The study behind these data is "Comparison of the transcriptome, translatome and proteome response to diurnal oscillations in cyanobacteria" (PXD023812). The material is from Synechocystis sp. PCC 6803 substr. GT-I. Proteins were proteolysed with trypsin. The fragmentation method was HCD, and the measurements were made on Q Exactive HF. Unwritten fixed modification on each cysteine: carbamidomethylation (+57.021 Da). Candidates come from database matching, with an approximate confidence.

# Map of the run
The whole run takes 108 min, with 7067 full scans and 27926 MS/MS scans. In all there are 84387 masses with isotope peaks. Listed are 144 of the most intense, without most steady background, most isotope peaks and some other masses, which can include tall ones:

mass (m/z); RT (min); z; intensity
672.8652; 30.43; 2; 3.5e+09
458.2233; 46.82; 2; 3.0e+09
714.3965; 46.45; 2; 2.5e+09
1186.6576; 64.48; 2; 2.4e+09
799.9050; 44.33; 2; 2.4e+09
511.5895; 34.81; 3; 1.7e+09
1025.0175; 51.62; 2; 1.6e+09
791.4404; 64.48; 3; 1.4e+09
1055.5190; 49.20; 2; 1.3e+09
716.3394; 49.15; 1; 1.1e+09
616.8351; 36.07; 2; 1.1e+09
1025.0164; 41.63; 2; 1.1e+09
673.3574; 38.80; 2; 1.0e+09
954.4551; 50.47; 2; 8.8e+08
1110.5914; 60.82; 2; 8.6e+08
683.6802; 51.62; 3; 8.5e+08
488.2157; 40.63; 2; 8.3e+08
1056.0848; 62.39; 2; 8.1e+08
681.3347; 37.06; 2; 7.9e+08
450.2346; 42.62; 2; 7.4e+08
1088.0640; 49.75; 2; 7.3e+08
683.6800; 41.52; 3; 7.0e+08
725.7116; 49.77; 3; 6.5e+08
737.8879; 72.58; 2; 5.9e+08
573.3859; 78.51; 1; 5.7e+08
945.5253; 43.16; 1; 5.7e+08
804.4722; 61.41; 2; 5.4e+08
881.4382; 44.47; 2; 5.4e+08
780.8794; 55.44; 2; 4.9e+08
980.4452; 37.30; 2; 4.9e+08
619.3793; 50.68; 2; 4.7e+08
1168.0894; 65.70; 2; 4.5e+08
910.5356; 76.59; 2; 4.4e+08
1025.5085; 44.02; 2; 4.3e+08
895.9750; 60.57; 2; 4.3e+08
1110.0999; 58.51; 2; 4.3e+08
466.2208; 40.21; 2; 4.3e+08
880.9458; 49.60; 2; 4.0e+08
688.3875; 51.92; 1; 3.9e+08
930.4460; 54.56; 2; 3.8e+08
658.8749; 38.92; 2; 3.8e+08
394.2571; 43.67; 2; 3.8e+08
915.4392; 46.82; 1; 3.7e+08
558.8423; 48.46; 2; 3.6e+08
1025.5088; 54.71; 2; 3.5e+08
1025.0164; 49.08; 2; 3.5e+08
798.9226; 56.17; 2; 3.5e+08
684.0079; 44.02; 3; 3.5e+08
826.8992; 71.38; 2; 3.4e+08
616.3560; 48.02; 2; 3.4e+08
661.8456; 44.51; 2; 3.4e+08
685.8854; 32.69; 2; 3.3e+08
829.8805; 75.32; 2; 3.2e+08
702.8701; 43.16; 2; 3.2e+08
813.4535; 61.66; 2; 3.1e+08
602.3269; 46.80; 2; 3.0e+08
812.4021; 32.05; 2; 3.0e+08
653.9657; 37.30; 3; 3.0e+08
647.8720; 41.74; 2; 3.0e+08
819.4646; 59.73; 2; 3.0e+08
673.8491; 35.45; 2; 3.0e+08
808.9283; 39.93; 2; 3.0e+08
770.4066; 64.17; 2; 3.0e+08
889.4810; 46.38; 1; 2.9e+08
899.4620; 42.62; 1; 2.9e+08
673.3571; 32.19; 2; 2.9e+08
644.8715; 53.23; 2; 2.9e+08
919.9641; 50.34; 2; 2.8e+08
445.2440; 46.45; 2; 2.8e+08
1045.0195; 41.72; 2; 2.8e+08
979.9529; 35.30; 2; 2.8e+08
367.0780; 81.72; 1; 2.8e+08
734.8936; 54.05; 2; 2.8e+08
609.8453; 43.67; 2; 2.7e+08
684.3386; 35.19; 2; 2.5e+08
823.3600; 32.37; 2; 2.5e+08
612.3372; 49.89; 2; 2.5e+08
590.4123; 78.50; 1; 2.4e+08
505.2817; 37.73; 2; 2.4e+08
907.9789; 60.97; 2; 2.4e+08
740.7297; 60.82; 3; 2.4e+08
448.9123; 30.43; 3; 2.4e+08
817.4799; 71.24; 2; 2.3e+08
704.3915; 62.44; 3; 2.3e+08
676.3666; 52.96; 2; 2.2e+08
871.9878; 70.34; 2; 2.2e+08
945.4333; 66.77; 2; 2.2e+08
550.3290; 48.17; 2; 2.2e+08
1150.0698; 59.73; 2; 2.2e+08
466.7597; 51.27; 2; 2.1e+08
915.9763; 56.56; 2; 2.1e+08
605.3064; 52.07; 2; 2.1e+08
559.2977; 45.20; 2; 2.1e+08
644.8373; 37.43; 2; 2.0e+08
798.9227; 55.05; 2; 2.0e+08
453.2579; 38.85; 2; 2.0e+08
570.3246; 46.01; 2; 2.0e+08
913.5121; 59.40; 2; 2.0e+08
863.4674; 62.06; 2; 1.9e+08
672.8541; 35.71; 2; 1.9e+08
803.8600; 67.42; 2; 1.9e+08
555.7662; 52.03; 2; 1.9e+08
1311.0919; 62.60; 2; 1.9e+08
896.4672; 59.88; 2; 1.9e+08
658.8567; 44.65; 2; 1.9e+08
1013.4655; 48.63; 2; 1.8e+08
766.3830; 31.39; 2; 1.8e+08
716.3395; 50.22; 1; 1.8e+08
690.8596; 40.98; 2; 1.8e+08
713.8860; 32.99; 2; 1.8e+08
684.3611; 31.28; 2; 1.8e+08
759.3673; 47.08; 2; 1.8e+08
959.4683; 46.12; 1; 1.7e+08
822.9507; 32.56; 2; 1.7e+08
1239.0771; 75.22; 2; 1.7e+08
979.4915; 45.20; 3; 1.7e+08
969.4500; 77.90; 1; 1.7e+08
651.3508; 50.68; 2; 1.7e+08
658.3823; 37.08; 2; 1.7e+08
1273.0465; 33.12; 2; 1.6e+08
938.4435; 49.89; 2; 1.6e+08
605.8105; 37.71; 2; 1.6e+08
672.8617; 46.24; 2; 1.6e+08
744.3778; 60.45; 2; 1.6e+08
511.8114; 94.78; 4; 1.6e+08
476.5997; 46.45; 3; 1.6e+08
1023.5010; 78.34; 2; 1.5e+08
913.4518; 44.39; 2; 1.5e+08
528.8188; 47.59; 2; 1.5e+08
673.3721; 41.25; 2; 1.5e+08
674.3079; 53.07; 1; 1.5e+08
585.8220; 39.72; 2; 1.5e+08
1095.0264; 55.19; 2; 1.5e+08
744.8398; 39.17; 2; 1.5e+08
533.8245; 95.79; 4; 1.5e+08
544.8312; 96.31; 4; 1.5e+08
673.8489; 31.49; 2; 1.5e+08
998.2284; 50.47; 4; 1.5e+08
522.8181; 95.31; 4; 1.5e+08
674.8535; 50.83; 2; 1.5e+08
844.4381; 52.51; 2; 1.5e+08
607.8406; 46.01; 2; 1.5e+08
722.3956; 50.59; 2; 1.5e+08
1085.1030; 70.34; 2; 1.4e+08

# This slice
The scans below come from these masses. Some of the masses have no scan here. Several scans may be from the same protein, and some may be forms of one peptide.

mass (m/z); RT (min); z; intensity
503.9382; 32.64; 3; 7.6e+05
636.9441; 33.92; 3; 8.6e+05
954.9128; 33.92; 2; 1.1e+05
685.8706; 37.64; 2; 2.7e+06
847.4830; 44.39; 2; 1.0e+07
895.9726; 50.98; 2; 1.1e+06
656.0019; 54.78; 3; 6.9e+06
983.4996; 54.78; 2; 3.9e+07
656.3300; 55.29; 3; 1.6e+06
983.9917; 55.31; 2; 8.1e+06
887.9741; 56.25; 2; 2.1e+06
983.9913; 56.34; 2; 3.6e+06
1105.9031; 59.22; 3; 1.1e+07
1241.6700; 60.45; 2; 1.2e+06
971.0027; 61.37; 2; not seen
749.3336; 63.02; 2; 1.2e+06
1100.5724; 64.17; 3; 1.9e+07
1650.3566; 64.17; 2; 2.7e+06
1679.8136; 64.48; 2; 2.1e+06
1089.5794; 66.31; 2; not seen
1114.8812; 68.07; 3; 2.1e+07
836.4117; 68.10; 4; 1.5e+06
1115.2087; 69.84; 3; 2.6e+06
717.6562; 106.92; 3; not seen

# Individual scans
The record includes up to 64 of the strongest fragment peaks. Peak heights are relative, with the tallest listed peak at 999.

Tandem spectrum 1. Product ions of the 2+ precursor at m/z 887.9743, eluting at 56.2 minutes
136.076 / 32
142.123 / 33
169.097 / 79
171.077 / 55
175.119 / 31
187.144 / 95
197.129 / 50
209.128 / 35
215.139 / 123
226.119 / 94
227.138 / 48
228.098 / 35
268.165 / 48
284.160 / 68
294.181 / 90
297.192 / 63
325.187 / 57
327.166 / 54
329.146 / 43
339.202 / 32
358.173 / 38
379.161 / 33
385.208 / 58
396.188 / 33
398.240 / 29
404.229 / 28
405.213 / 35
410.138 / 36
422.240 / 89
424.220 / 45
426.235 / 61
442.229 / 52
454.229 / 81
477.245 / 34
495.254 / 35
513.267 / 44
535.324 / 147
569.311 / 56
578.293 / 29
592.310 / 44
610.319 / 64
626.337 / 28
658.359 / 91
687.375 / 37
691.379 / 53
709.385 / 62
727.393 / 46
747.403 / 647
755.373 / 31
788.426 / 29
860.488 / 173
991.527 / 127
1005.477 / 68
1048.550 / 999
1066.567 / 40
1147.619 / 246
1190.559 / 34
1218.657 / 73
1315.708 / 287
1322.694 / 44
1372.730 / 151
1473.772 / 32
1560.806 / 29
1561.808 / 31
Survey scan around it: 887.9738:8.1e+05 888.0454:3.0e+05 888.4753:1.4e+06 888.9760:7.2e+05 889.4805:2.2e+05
Best candidate: LTSTGPAVGMLPDLQFK
Est. probability: 99%
Assigned peaks: 169.097 = int. PA, 187.144 = a2, 197.129 = b2-H2O, 215.139 = b2, 226.119 = int. GPA, 268.165 = int. PAV, 284.160 = b3-H2O, 294.181 = y2, 325.187 = int. GPAV, 327.166 = int. TGPA, 385.208 = b4-H2O, 404.229 = y3-H2O, 405.213 = y3-NH3, 422.240 = y3, 442.229 = b5-H2O, 454.229 = int. PDLQ, 535.324 = y4, 569.311 = int. PAVGML, 610.319 = b7-H2O, 658.359 = y12^2, 709.385 = b8-H2O, 727.393 = b8, 747.403 = y6, 860.488 = y7, 991.527 = y8, 1048.550 = y9, 1147.619 = y10, 1218.657 = y11, 1315.708 = y12, 1372.730 = y13, 1473.772 = y14, 1560.806 = y15, 1561.808 = y15 iso1

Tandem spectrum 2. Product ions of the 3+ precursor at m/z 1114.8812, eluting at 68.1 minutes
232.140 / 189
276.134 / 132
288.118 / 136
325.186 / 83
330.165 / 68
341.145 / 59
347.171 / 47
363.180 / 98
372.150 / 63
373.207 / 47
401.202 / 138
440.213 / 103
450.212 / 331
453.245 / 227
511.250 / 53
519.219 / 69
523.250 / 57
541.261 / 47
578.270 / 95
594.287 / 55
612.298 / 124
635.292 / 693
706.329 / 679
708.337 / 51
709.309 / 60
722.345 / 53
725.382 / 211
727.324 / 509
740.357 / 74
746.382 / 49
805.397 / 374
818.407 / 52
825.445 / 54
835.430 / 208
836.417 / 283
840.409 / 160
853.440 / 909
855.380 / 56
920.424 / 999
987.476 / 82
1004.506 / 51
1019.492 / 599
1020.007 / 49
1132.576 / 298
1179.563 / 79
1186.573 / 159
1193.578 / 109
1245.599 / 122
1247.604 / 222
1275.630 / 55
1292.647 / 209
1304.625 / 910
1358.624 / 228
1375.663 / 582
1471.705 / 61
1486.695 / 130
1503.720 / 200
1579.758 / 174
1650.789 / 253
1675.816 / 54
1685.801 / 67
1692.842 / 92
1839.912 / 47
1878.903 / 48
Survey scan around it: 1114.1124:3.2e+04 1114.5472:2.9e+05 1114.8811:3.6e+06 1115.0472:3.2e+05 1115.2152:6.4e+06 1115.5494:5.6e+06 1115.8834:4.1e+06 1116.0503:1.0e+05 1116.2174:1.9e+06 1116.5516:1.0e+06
Best candidate: LTDAPNLQPGDAVTADIFQAGDLVDVAGQSMGR
Est. probability: 99%
Assigned peaks: 232.140 = y2, 276.134 = int. FQ, 288.118 = int. TDA, 325.186 = int. PNL, 330.165 = b3, 341.145 = int. PGDA, 347.171 = int. FQA, 363.180 = y3, 372.150 = int. QAGD, 373.207 = a4, 401.202 = b4, 440.213 = int. PGDAV, 450.212 = y4, 453.245 = int. PNLQ, 541.261 = int. PGDAVT, 578.270 = y5, 594.287 = b6-H2O, 612.298 = b6, 635.292 = y6, 706.329 = y7, 725.382 = b7, 805.397 = y8, 825.445 = a8, 835.430 = b8-H2O, 836.417 = b8-NH3, 853.440 = b8, 920.424 = y9, 1019.492 = y10, 1132.576 = y11, 1193.578 = b12, 1245.599 = y25^2, 1247.604 = y12, 1275.630 = b13-NH3, 1292.647 = b13, 1304.625 = y13, 1358.624 = y14-NH3, 1375.663 = y14, 1471.705 = y29^2, 1486.695 = y15-NH3, 1503.720 = y15, 1579.758 = b16, 1650.789 = y16, 1675.816 = b17-NH3, 1692.842 = b17, 1839.912 = b18, 1878.903 = y18

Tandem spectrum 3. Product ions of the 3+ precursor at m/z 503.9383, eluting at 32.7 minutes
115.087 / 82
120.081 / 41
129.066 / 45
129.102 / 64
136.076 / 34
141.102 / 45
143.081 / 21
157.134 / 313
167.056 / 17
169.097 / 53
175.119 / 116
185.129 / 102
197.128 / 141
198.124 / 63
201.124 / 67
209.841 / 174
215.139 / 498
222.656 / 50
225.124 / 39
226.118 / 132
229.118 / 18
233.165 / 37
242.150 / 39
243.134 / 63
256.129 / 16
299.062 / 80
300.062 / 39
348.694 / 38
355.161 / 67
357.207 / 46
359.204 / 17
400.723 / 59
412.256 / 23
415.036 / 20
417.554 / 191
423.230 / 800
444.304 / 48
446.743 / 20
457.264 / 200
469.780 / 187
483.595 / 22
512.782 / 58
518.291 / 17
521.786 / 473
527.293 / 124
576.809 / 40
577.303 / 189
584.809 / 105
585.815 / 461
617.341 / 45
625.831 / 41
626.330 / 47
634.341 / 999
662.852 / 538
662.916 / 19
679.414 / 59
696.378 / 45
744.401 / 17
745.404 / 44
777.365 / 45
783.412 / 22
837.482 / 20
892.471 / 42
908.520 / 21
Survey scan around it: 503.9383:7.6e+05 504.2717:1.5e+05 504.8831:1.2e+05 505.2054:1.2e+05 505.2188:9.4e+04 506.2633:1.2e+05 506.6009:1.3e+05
Best candidate: EIPQELSPGDRLR
Est. probability: 99%
Assigned peaks: 175.119 = y1, 198.124 = int. PQ-CO, 201.124 = int. LS, 215.139 = a2, 222.656 = y3^2, 225.124 = b2-H2O, 226.118 = int. PQ, 243.134 = b2, 348.694 = y6-NH3^2, 355.161 = int. PQE, 357.207 = y6^2, 400.723 = y7^2, 423.230 = y11^3, 444.304 = y3, 457.264 = y8^2, 512.782 = y9-H2O^2, 521.786 = y9^2, 576.809 = y10-H2O^2, 577.303 = y10-NH3^2, 585.815 = y10^2, 625.831 = y11-NH3^2, 626.330 = y11-NH3^2 iso1, 634.341 = y11^2, 696.378 = y6-NH3, 783.412 = y7-NH3

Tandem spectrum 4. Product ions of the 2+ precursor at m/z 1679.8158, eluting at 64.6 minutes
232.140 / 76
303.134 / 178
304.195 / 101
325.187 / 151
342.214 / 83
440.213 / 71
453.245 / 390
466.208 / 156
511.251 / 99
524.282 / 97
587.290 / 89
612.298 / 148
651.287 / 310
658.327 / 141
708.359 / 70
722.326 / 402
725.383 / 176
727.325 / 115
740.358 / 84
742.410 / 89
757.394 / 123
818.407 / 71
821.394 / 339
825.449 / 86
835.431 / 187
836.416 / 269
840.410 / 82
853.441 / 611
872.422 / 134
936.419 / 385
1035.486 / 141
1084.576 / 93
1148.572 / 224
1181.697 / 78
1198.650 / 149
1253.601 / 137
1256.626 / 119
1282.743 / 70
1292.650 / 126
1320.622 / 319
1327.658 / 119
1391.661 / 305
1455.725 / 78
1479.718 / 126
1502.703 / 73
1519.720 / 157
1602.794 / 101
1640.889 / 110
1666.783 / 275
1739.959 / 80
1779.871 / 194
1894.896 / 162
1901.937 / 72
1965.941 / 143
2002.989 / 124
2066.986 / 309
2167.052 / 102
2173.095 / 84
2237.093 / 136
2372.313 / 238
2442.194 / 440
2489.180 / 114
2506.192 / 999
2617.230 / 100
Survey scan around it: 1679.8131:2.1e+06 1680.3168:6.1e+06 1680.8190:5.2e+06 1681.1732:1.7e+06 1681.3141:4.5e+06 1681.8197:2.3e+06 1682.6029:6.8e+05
Compared with scan 2, the neutral mass is about 16.00 Da heavier. Shared peaks include that scan's b6, b7, b8, b13 and y2. Shifted by that mass: scan 2's y4 to 466.208, y6 to 651.287, y7 to 722.326, y8 to 821.394, y9 to 936.419.
Best candidate: LTDAPNLQPGDAVTADIFQAGDLVDVAGQSM(ox)GR
Est. probability: 99%
Assigned peaks: 232.140 = y2, 325.187 = int. PNL, 440.213 = int. PGDAV, 453.245 = int. PNLQ, 466.208 = y4, 587.290 = y6-CH4SO, 612.298 = b6, 651.287 = y6, 658.327 = y7-CH4SO, 708.359 = b7-NH3, 722.326 = y7, 725.383 = b7, 757.394 = y8-CH4SO, 821.394 = y8, 825.449 = a8, 835.431 = b8-H2O, 836.416 = b8-NH3, 853.441 = b8, 872.422 = y9-CH4SO, 936.419 = y9, 1035.486 = y10, 1084.576 = y11-CH4SO, 1148.572 = y11, 1253.601 = y25^2, 1256.626 = y13-CH4SO, 1292.650 = b13, 1320.622 = y13, 1327.658 = y14-CH4SO, 1391.661 = y14, 1455.725 = y15-CH4SO, 1479.718 = y29^2, 1502.703 = y15-NH3, 1519.720 = y15, 1602.794 = y16-CH4SO, 1666.783 = y16, 1779.871 = y17, 1894.896 = y18, 1901.937 = y19-CH4SO, 1965.941 = y19, 2002.989 = y20-CH4SO, 2066.986 = y20, 2173.095 = y22-CH4SO, 2237.093 = y22, 2442.194 = y25-CH4SO, 2489.180 = y25-NH3, 2506.192 = y25, 2617.230 = y26-NH3

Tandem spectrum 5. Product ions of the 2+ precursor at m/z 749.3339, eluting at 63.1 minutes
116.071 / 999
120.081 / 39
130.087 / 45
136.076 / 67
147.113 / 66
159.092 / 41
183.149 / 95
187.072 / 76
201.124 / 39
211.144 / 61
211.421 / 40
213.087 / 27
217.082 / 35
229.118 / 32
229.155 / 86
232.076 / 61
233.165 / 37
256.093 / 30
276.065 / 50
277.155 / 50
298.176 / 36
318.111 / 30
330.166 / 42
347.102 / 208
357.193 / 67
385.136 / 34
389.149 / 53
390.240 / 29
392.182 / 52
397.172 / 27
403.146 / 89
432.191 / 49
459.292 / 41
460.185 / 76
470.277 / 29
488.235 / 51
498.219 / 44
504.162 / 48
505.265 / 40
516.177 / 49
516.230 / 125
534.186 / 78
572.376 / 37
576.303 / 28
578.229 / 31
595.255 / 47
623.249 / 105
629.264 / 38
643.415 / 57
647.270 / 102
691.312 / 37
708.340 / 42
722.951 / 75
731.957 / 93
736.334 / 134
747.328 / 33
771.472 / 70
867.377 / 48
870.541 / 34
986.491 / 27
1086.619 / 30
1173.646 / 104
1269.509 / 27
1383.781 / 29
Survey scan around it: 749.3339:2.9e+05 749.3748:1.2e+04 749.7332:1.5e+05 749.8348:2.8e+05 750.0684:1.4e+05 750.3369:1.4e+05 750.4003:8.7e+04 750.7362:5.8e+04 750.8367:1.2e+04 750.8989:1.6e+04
Best candidate: ACDLYLMGETDLP
Est. probability: 99%
Assigned peaks: 116.071 = y1, 136.076 = immonium Y, 187.072 = int. GE, 201.124 = int. DL-CO, 211.144 = y2-H2O, 217.082 = int. TD, 229.118 = int. DL, 229.155 = y2, 232.076 = b2, 276.065 = int. CD, 277.155 = int. LY, 318.111 = int. MGE, 330.166 = int. TDL, 347.102 = b3, 389.149 = int. CDL, 390.240 = int. LYL, 392.182 = int. DLY, 403.146 = int. GETD, 432.191 = a4, 460.185 = b4, 505.265 = int. DLYL, 595.255 = a5, 623.249 = b5, 708.340 = a6, 736.334 = b6, 867.377 = b7, 1269.509 = b11

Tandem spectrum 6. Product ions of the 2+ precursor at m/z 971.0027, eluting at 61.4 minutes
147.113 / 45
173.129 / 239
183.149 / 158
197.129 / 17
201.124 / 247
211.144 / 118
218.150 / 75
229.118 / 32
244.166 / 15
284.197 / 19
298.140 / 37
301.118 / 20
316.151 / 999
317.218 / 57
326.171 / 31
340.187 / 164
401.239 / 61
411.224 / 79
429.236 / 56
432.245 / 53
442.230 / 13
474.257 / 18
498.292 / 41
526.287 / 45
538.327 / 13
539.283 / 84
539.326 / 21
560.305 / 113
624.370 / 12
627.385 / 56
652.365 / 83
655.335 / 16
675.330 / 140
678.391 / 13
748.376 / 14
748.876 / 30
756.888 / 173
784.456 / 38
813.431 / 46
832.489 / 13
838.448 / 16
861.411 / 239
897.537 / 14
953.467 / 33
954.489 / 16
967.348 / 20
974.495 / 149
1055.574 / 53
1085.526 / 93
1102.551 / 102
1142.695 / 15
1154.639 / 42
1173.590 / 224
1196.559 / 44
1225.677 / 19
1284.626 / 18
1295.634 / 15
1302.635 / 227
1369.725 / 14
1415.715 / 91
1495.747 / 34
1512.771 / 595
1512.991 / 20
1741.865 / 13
Best candidate: SLDLPIEAQLWDQDVAK
Est. probability: 99%
Assigned peaks: 147.113 = y1, 173.129 = a2, 183.149 = int. LP-CO, 201.124 = b2, 211.144 = int. LP, 218.150 = y2, 229.118 = int. LD, 298.140 = b3-H2O, 316.151 = b3, 317.218 = y3, 326.171 = int. DLP, 340.187 = int. PIE, 401.239 = a4, 411.224 = b4-H2O, 429.236 = b4, 432.245 = y4, 442.230 = int. IEAQ, 498.292 = a5, 526.287 = b5, 539.283 = int. PIEAQ, 560.305 = y5, 652.365 = int. PIEAQL, 675.330 = y6, 748.376 = y13-NH3^2, 756.888 = y13^2, 813.431 = y14^2, 861.411 = y7, 974.495 = y8, 1085.526 = y9-NH3, 1102.551 = y9, 1173.590 = y10, 1284.626 = y11-H2O, 1302.635 = y11, 1415.715 = y12, 1495.747 = y13-NH3, 1512.771 = y13

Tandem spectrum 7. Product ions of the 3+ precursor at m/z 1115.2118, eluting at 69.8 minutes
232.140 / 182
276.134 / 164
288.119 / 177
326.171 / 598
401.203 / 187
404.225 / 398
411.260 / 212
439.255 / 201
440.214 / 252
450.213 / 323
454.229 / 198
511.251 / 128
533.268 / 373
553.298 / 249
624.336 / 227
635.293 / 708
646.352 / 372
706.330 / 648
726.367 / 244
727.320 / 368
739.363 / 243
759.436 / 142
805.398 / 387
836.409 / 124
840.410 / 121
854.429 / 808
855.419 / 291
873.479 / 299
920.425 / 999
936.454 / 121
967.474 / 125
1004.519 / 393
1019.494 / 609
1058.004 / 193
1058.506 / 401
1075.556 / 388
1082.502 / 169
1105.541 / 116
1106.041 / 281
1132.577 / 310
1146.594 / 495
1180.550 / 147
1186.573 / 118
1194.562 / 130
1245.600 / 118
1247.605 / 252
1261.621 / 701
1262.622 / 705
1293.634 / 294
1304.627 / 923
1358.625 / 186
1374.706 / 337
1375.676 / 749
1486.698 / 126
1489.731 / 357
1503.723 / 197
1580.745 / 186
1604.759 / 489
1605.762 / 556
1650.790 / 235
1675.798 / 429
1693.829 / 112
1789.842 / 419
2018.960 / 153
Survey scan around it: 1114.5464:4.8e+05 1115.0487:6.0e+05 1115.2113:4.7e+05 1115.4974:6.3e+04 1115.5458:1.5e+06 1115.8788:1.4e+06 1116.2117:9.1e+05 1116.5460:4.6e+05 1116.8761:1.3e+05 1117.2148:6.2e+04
Relative to scan 2, this peptide measures about 0.99 Da heavier. The peaks in common include that scan's y9, y10, y11, y12, y13, y15, y16 and y25^2. Moved by the same mass: that scan's b7 to 726.367, b8 to 854.429, b12 to 1194.562, b13 to 1293.634, b16 to 1580.745.
Best candidate: LTDAPN(deam)LQPGDAVTADIFQAGDLVDVAGQSMGR
Est. probability: 95%
Assigned peaks: 232.140 = y2, 276.134 = int. FQ, 288.119 = int. TDA, 326.171 = int. PN(deam)L, 401.203 = b4, 440.214 = int. PGDAV, 450.213 = y4, 454.229 = int. PN(deam)LQ, 635.293 = y6, 706.330 = y7, 726.367 = b7, 805.398 = y8, 836.409 = b8-H2O, 854.429 = b8, 920.425 = y9, 1019.494 = y10, 1132.577 = y11, 1194.562 = b12, 1245.600 = y25^2, 1247.605 = y12, 1293.634 = b13, 1304.627 = y13, 1358.625 = y14-NH3, 1486.698 = y15-NH3, 1503.723 = y15, 1580.745 = b16, 1650.790 = y16, 1693.829 = b17

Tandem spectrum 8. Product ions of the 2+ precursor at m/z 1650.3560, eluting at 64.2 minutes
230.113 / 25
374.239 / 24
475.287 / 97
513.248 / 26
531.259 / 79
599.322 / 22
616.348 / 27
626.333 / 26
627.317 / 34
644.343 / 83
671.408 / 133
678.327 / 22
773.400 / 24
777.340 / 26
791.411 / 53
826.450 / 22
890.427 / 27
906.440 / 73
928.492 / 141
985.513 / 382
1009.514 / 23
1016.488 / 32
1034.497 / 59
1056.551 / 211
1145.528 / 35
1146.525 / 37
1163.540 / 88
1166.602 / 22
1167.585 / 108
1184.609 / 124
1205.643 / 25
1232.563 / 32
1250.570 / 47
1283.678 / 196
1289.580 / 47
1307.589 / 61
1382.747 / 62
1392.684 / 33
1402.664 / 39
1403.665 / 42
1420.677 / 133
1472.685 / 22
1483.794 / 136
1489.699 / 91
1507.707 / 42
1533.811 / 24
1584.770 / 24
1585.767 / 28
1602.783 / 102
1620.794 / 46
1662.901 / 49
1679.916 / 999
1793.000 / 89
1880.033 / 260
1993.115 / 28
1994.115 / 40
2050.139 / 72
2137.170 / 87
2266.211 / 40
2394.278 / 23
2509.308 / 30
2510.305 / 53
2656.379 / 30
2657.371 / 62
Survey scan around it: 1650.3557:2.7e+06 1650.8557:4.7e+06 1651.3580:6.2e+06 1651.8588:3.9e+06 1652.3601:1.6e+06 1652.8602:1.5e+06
Best candidate: LGMTQIFDQESGISIPVTVVQAGPCPVTQVK
Est. probability: 99%
Assigned peaks: 230.113 = int. TQ, 374.239 = y3, 475.287 = y4, 513.248 = b5-H2O, 531.259 = b5, 616.348 = a6, 626.333 = b6-H2O, 627.317 = b6-NH3, 644.343 = b6, 671.408 = y6, 773.400 = b7-H2O, 791.411 = b7, 906.440 = b8, 928.492 = y8, 985.513 = y9, 1016.488 = b9-H2O, 1034.497 = b9, 1056.551 = y10, 1145.528 = b10-H2O, 1146.525 = b10-H2O iso1, 1163.540 = b10, 1166.602 = y11-H2O, 1167.585 = y11-NH3, 1184.609 = y11, 1232.563 = b11-H2O, 1250.570 = b11, 1283.678 = y12, 1289.580 = b12-H2O, 1307.589 = b12, 1382.747 = y13, 1392.684 = a13, 1402.664 = b13-H2O, 1403.665 = b13-H2O iso1, 1420.677 = b13, 1483.794 = y14, 1489.699 = b14-H2O, 1507.707 = b14, 1602.783 = b15-H2O, 1620.794 = b15, 1662.901 = y16-NH3, 1679.916 = y16, 1793.000 = y17, 1880.033 = y18, 1993.115 = y19, 1994.115 = y19 iso1, 2050.139 = y20, 2137.170 = y21, 2266.211 = y22, 2394.278 = y23, 2509.308 = y24, 2510.305 = y24 iso1, 2656.379 = y25, 2657.371 = y25 iso1

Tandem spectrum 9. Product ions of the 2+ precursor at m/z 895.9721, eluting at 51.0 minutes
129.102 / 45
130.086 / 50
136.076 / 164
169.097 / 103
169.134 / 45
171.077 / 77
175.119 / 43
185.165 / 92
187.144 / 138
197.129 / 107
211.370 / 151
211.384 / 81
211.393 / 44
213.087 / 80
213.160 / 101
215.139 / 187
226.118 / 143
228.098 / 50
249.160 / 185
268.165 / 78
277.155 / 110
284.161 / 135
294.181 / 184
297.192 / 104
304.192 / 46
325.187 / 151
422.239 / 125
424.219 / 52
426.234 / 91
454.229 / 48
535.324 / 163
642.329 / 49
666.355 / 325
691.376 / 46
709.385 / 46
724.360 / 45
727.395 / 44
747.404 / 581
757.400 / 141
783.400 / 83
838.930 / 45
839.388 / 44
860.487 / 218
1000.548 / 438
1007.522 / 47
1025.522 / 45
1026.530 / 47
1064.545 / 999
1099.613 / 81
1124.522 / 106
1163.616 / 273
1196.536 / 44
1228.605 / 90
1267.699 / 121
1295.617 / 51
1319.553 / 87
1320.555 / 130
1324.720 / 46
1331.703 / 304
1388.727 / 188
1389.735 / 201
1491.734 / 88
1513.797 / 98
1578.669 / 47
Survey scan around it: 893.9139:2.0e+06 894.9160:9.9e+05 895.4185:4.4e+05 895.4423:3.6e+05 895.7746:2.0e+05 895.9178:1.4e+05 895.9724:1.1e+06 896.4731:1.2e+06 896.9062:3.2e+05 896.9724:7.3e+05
Compared with scan 1, this peptide measures about 16.00 Da heavier. The peaks in common include that scan's b2, b8, y2, y3, y4, y6 and y7. Moved by the same mass, divided by the ion's charge: that scan's y8 to 1007.522, y9 to 1064.545, y10 to 1163.616, y12 to 1331.703, y12^2 to 666.355.
Best candidate: LTSTGPAVGM(ox)LPDLQFK
Est. probability: 99%
Assigned peaks: 129.102 = y1-H2O, 130.086 = y1-NH3, 169.097 = int. PA, 187.144 = a2, 197.129 = b2-H2O, 213.087 = int. PD, 215.139 = b2, 226.118 = int. GPA, 268.165 = int. PAV, 277.155 = y2-NH3, 284.161 = b3-H2O, 294.181 = y2, 325.187 = int. GPAV, 422.239 = y3, 454.229 = int. PDLQ, 535.324 = y4, 666.355 = y12^2, 709.385 = b8-H2O, 727.395 = b8, 747.404 = y6, 860.487 = y7, 1000.548 = y9-CH4SO, 1007.522 = y8, 1026.530 = b11-H2O, 1064.545 = y9, 1099.613 = y10-CH4SO, 1163.616 = y10, 1267.699 = y12-CH4SO, 1324.720 = y13-CH4SO, 1331.703 = y12, 1388.727 = y13, 1389.735 = y13 iso1

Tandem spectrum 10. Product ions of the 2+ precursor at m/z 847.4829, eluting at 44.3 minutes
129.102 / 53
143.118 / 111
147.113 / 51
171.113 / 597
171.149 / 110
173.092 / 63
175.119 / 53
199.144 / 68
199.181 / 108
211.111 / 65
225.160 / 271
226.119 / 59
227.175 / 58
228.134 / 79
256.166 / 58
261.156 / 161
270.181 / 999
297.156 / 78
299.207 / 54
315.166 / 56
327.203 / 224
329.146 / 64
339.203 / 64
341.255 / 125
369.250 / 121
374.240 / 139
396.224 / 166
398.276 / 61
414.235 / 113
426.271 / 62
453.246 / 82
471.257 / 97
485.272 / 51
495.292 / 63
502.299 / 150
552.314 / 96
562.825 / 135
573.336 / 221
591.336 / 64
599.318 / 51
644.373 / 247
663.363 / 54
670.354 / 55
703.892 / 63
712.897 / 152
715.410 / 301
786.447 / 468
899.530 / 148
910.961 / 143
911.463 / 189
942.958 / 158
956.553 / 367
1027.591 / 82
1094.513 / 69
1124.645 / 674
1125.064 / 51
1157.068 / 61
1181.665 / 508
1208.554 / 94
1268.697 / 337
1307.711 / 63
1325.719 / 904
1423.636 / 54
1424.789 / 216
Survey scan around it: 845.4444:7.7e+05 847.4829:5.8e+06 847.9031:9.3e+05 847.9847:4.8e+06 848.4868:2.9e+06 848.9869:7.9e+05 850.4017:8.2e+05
Best candidate: VAVVGSGPAGLAAAAQLNK
Est. probability: 99%
Assigned peaks: 129.102 = y1-H2O, 143.118 = a2, 147.113 = y1, 171.113 = b2, 171.149 = int. VV-CO, 199.144 = int. VV, 226.119 = int. GPA, 228.134 = int. LN, 256.166 = int. VVG, 261.156 = y2, 270.181 = b3, 327.203 = int. AVVG, 339.203 = int. PAGL, 341.255 = a4, 369.250 = b4, 374.240 = y3, 398.276 = a5, 426.271 = b5, 485.272 = y4-NH3, 495.292 = b6-H2O, 502.299 = y4, 552.314 = b7-H2O, 562.825 = y12^2, 573.336 = y5, 591.336 = y13^2, 644.373 = y6, 663.363 = y15^2, 703.892 = y16-H2O^2, 712.897 = y16^2, 715.410 = y7, 786.447 = y8, 899.530 = y9, 956.553 = y10, 1027.591 = y11, 1124.645 = y12, 1181.665 = y13, 1268.697 = y14, 1307.711 = y15-H2O, 1325.719 = y15, 1424.789 = y16

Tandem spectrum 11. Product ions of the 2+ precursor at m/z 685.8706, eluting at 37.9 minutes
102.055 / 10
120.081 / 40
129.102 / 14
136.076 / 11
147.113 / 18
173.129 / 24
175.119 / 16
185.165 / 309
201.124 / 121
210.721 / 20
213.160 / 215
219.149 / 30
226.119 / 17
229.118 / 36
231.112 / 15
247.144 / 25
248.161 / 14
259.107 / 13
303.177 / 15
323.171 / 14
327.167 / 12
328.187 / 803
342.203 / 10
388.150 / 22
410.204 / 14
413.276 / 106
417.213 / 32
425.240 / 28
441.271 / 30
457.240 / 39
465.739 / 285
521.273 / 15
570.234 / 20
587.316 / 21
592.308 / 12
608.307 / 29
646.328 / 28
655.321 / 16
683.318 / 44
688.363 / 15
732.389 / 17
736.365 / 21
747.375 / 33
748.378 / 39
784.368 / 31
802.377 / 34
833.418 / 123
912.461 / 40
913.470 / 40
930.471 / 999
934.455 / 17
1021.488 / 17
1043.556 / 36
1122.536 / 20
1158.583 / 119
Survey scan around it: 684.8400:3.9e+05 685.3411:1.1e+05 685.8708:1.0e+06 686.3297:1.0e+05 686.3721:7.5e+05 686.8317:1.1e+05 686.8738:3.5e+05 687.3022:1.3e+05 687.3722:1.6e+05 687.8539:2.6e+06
Best candidate: VIDIPPQSCITK
Est. probability: 99%
Assigned peaks: 129.102 = y1-H2O, 147.113 = y1, 185.165 = a2, 201.124 = int. ID-CO, 213.160 = b2, 226.119 = int. PQ, 229.118 = int. ID, 248.161 = y2, 323.171 = int. PPQ, 328.187 = b3, 342.203 = int. IDI, 410.204 = int. PPQS, 413.276 = a4, 417.213 = y7^2, 441.271 = b4, 465.739 = y8^2, 521.273 = y4, 570.234 = int. PPQSC, 608.307 = y5, 683.318 = int. PPQSCI, 736.365 = y6, 833.418 = y7, 912.461 = y8-H2O, 913.470 = y8-H2O iso1, 930.471 = y8, 1043.556 = y9, 1158.583 = y10

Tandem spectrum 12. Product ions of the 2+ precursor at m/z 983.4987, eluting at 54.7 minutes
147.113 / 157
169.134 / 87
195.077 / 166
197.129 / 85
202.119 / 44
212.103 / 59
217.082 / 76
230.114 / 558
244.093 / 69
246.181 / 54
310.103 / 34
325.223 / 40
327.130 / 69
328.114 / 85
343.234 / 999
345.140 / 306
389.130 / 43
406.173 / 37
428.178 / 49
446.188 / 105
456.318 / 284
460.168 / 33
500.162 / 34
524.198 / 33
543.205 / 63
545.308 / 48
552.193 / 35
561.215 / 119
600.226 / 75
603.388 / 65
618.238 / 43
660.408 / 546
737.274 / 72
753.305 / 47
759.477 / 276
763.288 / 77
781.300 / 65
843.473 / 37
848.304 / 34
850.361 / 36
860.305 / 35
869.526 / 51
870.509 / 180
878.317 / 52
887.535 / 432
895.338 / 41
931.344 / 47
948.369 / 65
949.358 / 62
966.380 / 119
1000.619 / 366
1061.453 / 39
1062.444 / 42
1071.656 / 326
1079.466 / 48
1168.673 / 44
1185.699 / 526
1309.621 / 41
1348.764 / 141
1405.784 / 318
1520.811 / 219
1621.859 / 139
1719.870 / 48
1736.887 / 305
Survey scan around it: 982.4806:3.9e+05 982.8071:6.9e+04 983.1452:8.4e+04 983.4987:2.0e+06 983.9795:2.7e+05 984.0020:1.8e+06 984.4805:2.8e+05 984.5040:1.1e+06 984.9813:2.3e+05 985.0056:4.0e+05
Best candidate: TQDTDGYNAIQVGFLPVK
Est. probability: 99%
Assigned peaks: 147.113 = y1, 169.134 = int. PV-CO, 197.129 = int. PV, 202.119 = a2, 212.103 = b2-H2O, 217.082 = int. DT, 230.114 = b2, 244.093 = int. QD, 246.181 = y2, 325.223 = y3-H2O, 327.130 = b3-H2O, 328.114 = b3-NH3, 343.234 = y3, 345.140 = b3, 389.130 = int. DTDG, 406.173 = int. GYNA, 428.178 = b4-H2O, 446.188 = b4, 456.318 = y4, 460.168 = int. QDTD, 543.205 = b5-H2O, 561.215 = b5, 600.226 = b6-H2O, 603.388 = y5, 618.238 = b6, 660.408 = y6, 753.305 = a7, 759.477 = y7, 763.288 = b7-H2O, 781.300 = b7, 870.509 = y8-NH3, 878.317 = b8-NH3, 887.535 = y8, 895.338 = b8, 948.369 = b9-H2O, 949.358 = b9-NH3, 966.380 = b9, 1000.619 = y9, 1061.453 = b10-H2O, 1062.444 = b10-NH3, 1071.656 = y10, 1079.466 = b10, 1168.673 = y11-NH3, 1185.699 = y11, 1348.764 = y12, 1405.784 = y13, 1520.811 = y14, 1621.859 = y15, 1719.870 = y16-NH3, 1736.887 = y16

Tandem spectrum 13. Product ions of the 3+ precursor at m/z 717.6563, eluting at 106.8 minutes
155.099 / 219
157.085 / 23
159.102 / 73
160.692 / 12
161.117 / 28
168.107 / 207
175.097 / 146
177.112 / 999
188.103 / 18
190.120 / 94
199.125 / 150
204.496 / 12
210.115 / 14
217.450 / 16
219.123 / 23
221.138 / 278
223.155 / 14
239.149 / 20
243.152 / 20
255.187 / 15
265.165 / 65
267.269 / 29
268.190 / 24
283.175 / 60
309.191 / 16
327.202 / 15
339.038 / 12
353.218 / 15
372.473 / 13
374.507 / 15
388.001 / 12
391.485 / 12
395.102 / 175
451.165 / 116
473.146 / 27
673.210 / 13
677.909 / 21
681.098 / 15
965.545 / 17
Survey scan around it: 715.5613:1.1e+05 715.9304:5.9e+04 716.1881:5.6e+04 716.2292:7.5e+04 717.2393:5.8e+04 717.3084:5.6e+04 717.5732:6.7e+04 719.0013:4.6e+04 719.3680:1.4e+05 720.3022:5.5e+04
Best candidate: no reliable match

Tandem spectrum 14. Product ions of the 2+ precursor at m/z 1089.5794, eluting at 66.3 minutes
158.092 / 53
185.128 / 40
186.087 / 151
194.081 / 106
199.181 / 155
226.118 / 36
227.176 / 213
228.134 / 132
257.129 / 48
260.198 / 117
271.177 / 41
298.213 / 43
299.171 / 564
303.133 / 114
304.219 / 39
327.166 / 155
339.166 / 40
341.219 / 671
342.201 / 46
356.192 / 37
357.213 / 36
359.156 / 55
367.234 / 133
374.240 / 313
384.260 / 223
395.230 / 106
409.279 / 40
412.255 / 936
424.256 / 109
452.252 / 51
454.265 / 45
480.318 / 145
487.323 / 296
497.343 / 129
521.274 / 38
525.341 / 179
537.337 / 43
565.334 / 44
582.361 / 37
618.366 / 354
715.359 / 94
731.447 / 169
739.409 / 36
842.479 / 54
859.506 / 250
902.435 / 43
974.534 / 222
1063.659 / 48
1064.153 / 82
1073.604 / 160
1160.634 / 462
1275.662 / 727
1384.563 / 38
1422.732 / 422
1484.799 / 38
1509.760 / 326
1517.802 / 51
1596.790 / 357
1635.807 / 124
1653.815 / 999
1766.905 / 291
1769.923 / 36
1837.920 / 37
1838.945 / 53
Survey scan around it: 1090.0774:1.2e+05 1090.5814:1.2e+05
Best candidate: LLNALGSSFN(deam)SVDQLMLNIK
Est. probability: 99%
Assigned peaks: 158.092 = int. NA-CO, 185.128 = int. AL, 186.087 = int. NA, 199.181 = a2, 227.176 = b2, 228.134 = int. LN, 260.198 = y2, 299.171 = int. LNA, 341.219 = b3, 356.192 = int. NALG, 357.213 = y3-NH3, 374.240 = y3, 384.260 = a4, 395.230 = b4-NH3, 412.255 = b4, 487.323 = y4, 497.343 = a5, 525.341 = b5, 565.334 = b6-NH3, 582.361 = b6, 618.366 = y5, 731.447 = y6, 842.479 = y7-NH3, 859.506 = y7, 974.534 = y8, 1073.604 = y9, 1160.634 = y10, 1275.662 = y11, 1422.732 = y12, 1509.760 = y13, 1596.790 = y14, 1635.807 = y15-H2O, 1653.815 = y15, 1766.905 = y16, 1837.920 = y17

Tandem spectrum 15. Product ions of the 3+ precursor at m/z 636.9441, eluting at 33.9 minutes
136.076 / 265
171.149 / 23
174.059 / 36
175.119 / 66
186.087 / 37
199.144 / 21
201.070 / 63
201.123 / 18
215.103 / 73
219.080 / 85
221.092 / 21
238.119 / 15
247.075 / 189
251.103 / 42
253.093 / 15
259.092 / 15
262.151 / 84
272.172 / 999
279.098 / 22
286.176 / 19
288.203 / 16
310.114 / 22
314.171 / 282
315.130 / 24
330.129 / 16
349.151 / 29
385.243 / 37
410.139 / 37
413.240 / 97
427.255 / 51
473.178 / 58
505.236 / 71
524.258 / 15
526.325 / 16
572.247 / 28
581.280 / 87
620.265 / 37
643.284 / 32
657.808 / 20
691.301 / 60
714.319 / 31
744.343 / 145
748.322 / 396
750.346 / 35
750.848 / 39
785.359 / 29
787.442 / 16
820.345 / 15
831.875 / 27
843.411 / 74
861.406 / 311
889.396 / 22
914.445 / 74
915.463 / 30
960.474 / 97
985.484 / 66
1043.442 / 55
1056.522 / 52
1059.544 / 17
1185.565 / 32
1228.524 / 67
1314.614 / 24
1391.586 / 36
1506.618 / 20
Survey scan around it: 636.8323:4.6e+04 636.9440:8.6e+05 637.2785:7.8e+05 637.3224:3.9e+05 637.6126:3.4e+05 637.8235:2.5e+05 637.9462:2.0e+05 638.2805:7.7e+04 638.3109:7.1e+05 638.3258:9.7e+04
Best candidate: MDYGQEEAAAVYGHDPR
Est. probability: 99%
Assigned peaks: 136.076 = immonium Y, 175.119 = y1, 186.087 = int. GQ, 219.080 = a2, 221.092 = int. YG, 247.075 = b2, 251.103 = int. DY-CO, 253.093 = int. HD, 259.092 = int. EE, 272.172 = y2, 279.098 = int. DY, 310.114 = int. GHD, 315.130 = int. GQE, 330.129 = int. EEA, 349.151 = int. YGQ, 410.139 = b3, 473.178 = int. YGHD, 524.258 = y4, 581.280 = y5, 657.808 = y12^2, 744.343 = y6, 750.346 = y14^2, 750.848 = y14^2 iso1, 831.875 = y15^2, 843.411 = y7, 889.396 = y16^2, 914.445 = y8, 985.484 = y9, 1056.522 = y10, 1185.565 = y11, 1314.614 = y12

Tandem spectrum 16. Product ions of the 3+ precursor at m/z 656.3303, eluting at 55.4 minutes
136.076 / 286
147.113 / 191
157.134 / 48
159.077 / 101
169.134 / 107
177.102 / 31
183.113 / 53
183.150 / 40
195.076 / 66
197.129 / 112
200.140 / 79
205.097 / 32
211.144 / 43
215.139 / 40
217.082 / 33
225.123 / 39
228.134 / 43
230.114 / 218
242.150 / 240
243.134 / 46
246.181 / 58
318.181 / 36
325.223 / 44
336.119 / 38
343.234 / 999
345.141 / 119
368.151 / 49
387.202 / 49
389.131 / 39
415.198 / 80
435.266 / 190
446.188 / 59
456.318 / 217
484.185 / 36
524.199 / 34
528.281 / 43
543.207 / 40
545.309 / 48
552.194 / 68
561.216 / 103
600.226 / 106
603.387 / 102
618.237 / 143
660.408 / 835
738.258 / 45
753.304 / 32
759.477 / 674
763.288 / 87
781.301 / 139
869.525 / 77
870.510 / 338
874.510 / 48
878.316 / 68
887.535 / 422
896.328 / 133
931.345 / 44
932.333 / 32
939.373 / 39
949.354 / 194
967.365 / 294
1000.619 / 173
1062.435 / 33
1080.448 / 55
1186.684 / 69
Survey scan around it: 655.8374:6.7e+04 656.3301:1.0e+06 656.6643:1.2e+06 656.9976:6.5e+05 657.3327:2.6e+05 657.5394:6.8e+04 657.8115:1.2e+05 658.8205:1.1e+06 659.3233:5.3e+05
Compared with scan 12, this peptide measures about 0.99 Da heavier. Recurring here: that scan's y2, y3, y4, y5, y6, y7, y8 and y9. Moved by the same mass: scan 12's b8 to 896.328, b9 to 967.365, b10 to 1080.448, y11 to 1186.684.
Best candidate: TQDTDGYN(deam)AIQVGFLPVK
Est. probability: 99%
Assigned peaks: 136.076 = immonium Y, 147.113 = y1, 169.134 = int. PV-CO, 177.102 = int. GF-CO, 183.150 = int. LP-CO, 197.129 = int. PV, 200.140 = int. QV-CO, 205.097 = int. GF, 211.144 = int. LP, 217.082 = int. DT, 228.134 = int. QV, 230.114 = b2, 242.150 = int. IQ, 246.181 = y2, 318.181 = int. GFL, 325.223 = y3-H2O, 336.119 = int. DGY, 343.234 = y3, 345.141 = b3, 389.131 = int. DTDG, 446.188 = b4, 456.318 = y4, 543.207 = b5-H2O, 561.216 = b5, 600.226 = b6-H2O, 603.387 = y5, 618.237 = b6, 660.408 = y6, 753.304 = a7, 759.477 = y7, 763.288 = b7-H2O, 781.301 = b7, 870.510 = y8-NH3, 878.316 = b8-H2O, 887.535 = y8, 896.328 = b8, 939.373 = a9, 949.354 = b9-H2O, 967.365 = b9, 1000.619 = y9, 1062.435 = b10-H2O, 1080.448 = b10, 1186.684 = y11

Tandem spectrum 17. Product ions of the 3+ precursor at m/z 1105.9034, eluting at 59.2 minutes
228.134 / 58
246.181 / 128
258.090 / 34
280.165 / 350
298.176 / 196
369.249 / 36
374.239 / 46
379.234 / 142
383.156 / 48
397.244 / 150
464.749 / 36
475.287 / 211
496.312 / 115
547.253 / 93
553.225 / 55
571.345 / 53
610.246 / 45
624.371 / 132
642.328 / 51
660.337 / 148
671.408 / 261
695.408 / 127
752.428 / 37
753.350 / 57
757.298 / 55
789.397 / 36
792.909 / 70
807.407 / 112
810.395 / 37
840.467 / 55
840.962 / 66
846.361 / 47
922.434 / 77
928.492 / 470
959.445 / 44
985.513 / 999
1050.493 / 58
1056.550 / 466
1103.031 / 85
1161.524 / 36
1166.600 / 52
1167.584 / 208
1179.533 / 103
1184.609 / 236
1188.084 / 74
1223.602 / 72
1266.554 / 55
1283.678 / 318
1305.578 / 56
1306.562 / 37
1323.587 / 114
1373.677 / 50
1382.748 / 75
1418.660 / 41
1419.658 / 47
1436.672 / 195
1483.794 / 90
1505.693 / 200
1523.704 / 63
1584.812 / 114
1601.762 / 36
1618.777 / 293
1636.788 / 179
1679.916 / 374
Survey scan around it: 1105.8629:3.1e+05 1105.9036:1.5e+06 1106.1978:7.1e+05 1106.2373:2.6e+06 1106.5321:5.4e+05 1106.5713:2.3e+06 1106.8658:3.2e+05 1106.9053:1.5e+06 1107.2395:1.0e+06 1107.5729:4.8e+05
Relative to scan 8, the neutral mass is about 15.99 Da heavier. Recurring here: scan 8's y8, y9, y10, y11, y12, y13, y14 and y16. Shifted by that mass: scan 8's b5 to 547.253, b6 to 660.337, b7 to 807.407, b8 to 922.434, b9 to 1050.493.
Best candidate: LGM(ox)TQIFDQESGISIPVTVVQAGPCPVTQVK
Est. probability: 99%
Assigned peaks: 228.134 = int. VQ, 246.181 = y2, 258.090 = int. PC, 280.165 = int. SIP-H2O, 298.176 = int. SIP, 374.239 = y3, 397.244 = int. SIPV, 464.749 = y8^2, 475.287 = y4, 496.312 = int. PVTVV, 547.253 = b5, 624.371 = int. PVTVVQ, 642.328 = b6-H2O, 660.337 = b6, 671.408 = y6, 789.397 = b7-H2O, 807.407 = b7, 840.467 = y16^2, 840.962 = y16^2 iso1, 922.434 = b8, 928.492 = y8, 985.513 = y9, 1050.493 = b9, 1056.550 = y10, 1161.524 = b10-H2O, 1166.600 = y11-H2O, 1167.584 = y11-NH3, 1179.533 = b10, 1184.609 = y11, 1283.678 = y12, 1305.578 = b12-H2O, 1306.562 = b12-NH3, 1323.587 = b12, 1382.748 = y13, 1418.660 = b13-H2O, 1419.658 = b13-NH3, 1436.672 = b13, 1483.794 = y14, 1505.693 = b14-H2O, 1523.704 = b14, 1618.777 = b15-H2O, 1636.788 = b15, 1679.916 = y16

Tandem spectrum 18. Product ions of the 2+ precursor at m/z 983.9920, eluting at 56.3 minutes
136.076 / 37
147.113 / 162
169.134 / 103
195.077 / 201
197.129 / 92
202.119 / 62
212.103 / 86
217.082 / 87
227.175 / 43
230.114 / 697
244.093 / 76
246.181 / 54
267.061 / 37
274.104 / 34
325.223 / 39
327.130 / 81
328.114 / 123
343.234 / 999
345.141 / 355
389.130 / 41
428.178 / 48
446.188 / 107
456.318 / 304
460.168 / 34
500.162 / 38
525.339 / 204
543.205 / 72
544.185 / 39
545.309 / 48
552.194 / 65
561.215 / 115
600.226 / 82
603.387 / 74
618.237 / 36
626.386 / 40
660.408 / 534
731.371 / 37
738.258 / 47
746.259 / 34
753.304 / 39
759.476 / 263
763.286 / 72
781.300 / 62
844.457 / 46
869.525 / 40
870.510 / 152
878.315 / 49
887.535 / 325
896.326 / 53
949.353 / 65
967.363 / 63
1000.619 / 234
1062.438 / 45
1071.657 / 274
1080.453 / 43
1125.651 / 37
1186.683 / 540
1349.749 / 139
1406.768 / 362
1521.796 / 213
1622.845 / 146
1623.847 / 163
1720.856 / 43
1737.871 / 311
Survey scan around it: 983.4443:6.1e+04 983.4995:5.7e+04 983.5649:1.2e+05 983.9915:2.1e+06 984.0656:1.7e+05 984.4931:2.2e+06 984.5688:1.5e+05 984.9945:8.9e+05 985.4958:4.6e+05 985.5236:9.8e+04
Same neutral mass as scan 16, at another charge. Recurring here: scan 16's y3, y4, y5, y6, y7, y8, y9 and y11.
Best candidate: TQDTDGYN(deam)AIQVGFLPVK
Est. probability: 99%
Assigned peaks: 136.076 = immonium Y, 147.113 = y1, 169.134 = int. PV-CO, 197.129 = int. PV, 202.119 = a2, 212.103 = b2-H2O, 217.082 = int. DT, 230.114 = b2, 244.093 = int. QD, 246.181 = y2, 274.104 = int. TDG, 325.223 = y3-H2O, 327.130 = b3-H2O, 328.114 = b3-NH3, 343.234 = y3, 345.141 = b3, 389.130 = int. DTDG, 428.178 = b4-H2O, 446.188 = b4, 456.318 = y4, 460.168 = int. QDTD, 543.205 = b5-H2O, 544.185 = b5-NH3, 561.215 = b5, 600.226 = b6-H2O, 603.387 = y5, 618.237 = b6, 660.408 = y6, 753.304 = a7, 759.476 = y7, 763.286 = b7-H2O, 781.300 = b7, 870.510 = y8-NH3, 878.315 = b8-H2O, 887.535 = y8, 896.326 = b8, 949.353 = b9-H2O, 967.363 = b9, 1000.619 = y9, 1062.438 = b10-H2O, 1071.657 = y10, 1080.453 = b10, 1186.683 = y11, 1349.749 = y12, 1406.768 = y13, 1521.796 = y14, 1622.845 = y15, 1623.847 = y15 iso1, 1720.856 = y16-NH3, 1737.871 = y16

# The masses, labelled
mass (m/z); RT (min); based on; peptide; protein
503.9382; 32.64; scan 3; EIPQELSPGDRLR; gltD
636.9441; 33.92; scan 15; MDYGQEEAAAVYGHDPR; gltD
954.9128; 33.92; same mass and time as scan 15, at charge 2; MDYGQEEAAAVYGHDPR; gltD
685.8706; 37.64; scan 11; VIDIPPQSCITK; slr1128
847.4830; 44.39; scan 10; VAVVGSGPAGLAAAAQLNK; gltD
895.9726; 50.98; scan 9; LTSTGPAVGM(ox)LPDLQFK; histidine kinase (P74139)
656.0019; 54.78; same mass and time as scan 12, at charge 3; TQDTDGYNAIQVGFLPVK; rplC
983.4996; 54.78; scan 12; TQDTDGYNAIQVGFLPVK; rplC
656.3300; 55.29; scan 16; TQDTDGYN(deam)AIQVGFLPVK; rplC
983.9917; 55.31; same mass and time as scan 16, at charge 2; TQDTDGYN(deam)AIQVGFLPVK; rplC
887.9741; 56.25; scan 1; LTSTGPAVGMLPDLQFK; histidine kinase (P74139)
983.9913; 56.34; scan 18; TQDTDGYN(deam)AIQVGFLPVK; rplC
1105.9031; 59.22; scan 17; LGM(ox)TQIFDQESGISIPVTVVQAGPCPVTQVK; rplC
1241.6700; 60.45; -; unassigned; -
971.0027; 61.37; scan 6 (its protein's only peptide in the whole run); SLDLPIEAQLWDQDVAK; ribD (rests on one peptide)
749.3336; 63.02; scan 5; ACDLYLMGETDLP; gltD
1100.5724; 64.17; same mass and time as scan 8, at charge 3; LGMTQIFDQESGISIPVTVVQAGPCPVTQVK; rplC
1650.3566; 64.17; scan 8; LGMTQIFDQESGISIPVTVVQAGPCPVTQVK; rplC
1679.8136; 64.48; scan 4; LTDAPNLQPGDAVTADIFQAGDLVDVAGQSM(ox)GR; rplC
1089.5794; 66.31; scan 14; LLNALGSSFN(deam)SVDQLMLNIK; histidine kinase (P74139)
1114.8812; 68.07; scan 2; LTDAPNLQPGDAVTADIFQAGDLVDVAGQSMGR; rplC
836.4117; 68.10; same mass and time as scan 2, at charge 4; LTDAPNLQPGDAVTADIFQAGDLVDVAGQSMGR; rplC
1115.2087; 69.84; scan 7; LTDAPN(deam)LQPGDAVTADIFQAGDLVDVAGQSMGR; rplC
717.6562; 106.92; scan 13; unassigned; -

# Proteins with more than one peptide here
- Scans 1, 9 and 14: 2 peptides of histidine kinase (slr1983, P74139). These scans cover residues 507-523 and 558-577 of its 603 residues.
- Scans 2, 4, 7, 8, 12, 16, 17 and 18: 3 peptides of Large ribosomal subunit protein uL3 (rplC, P73320). These scans cover residues 10-58 and 86-118 of its 213 residues.
- Scans 3, 5, 10 and 15: 4 peptides of NADH-glutamate synthase small subunit (gltD, P72762). These scans cover residues 13-25, 155-173, 347-363 and 482-494 of its 494 residues.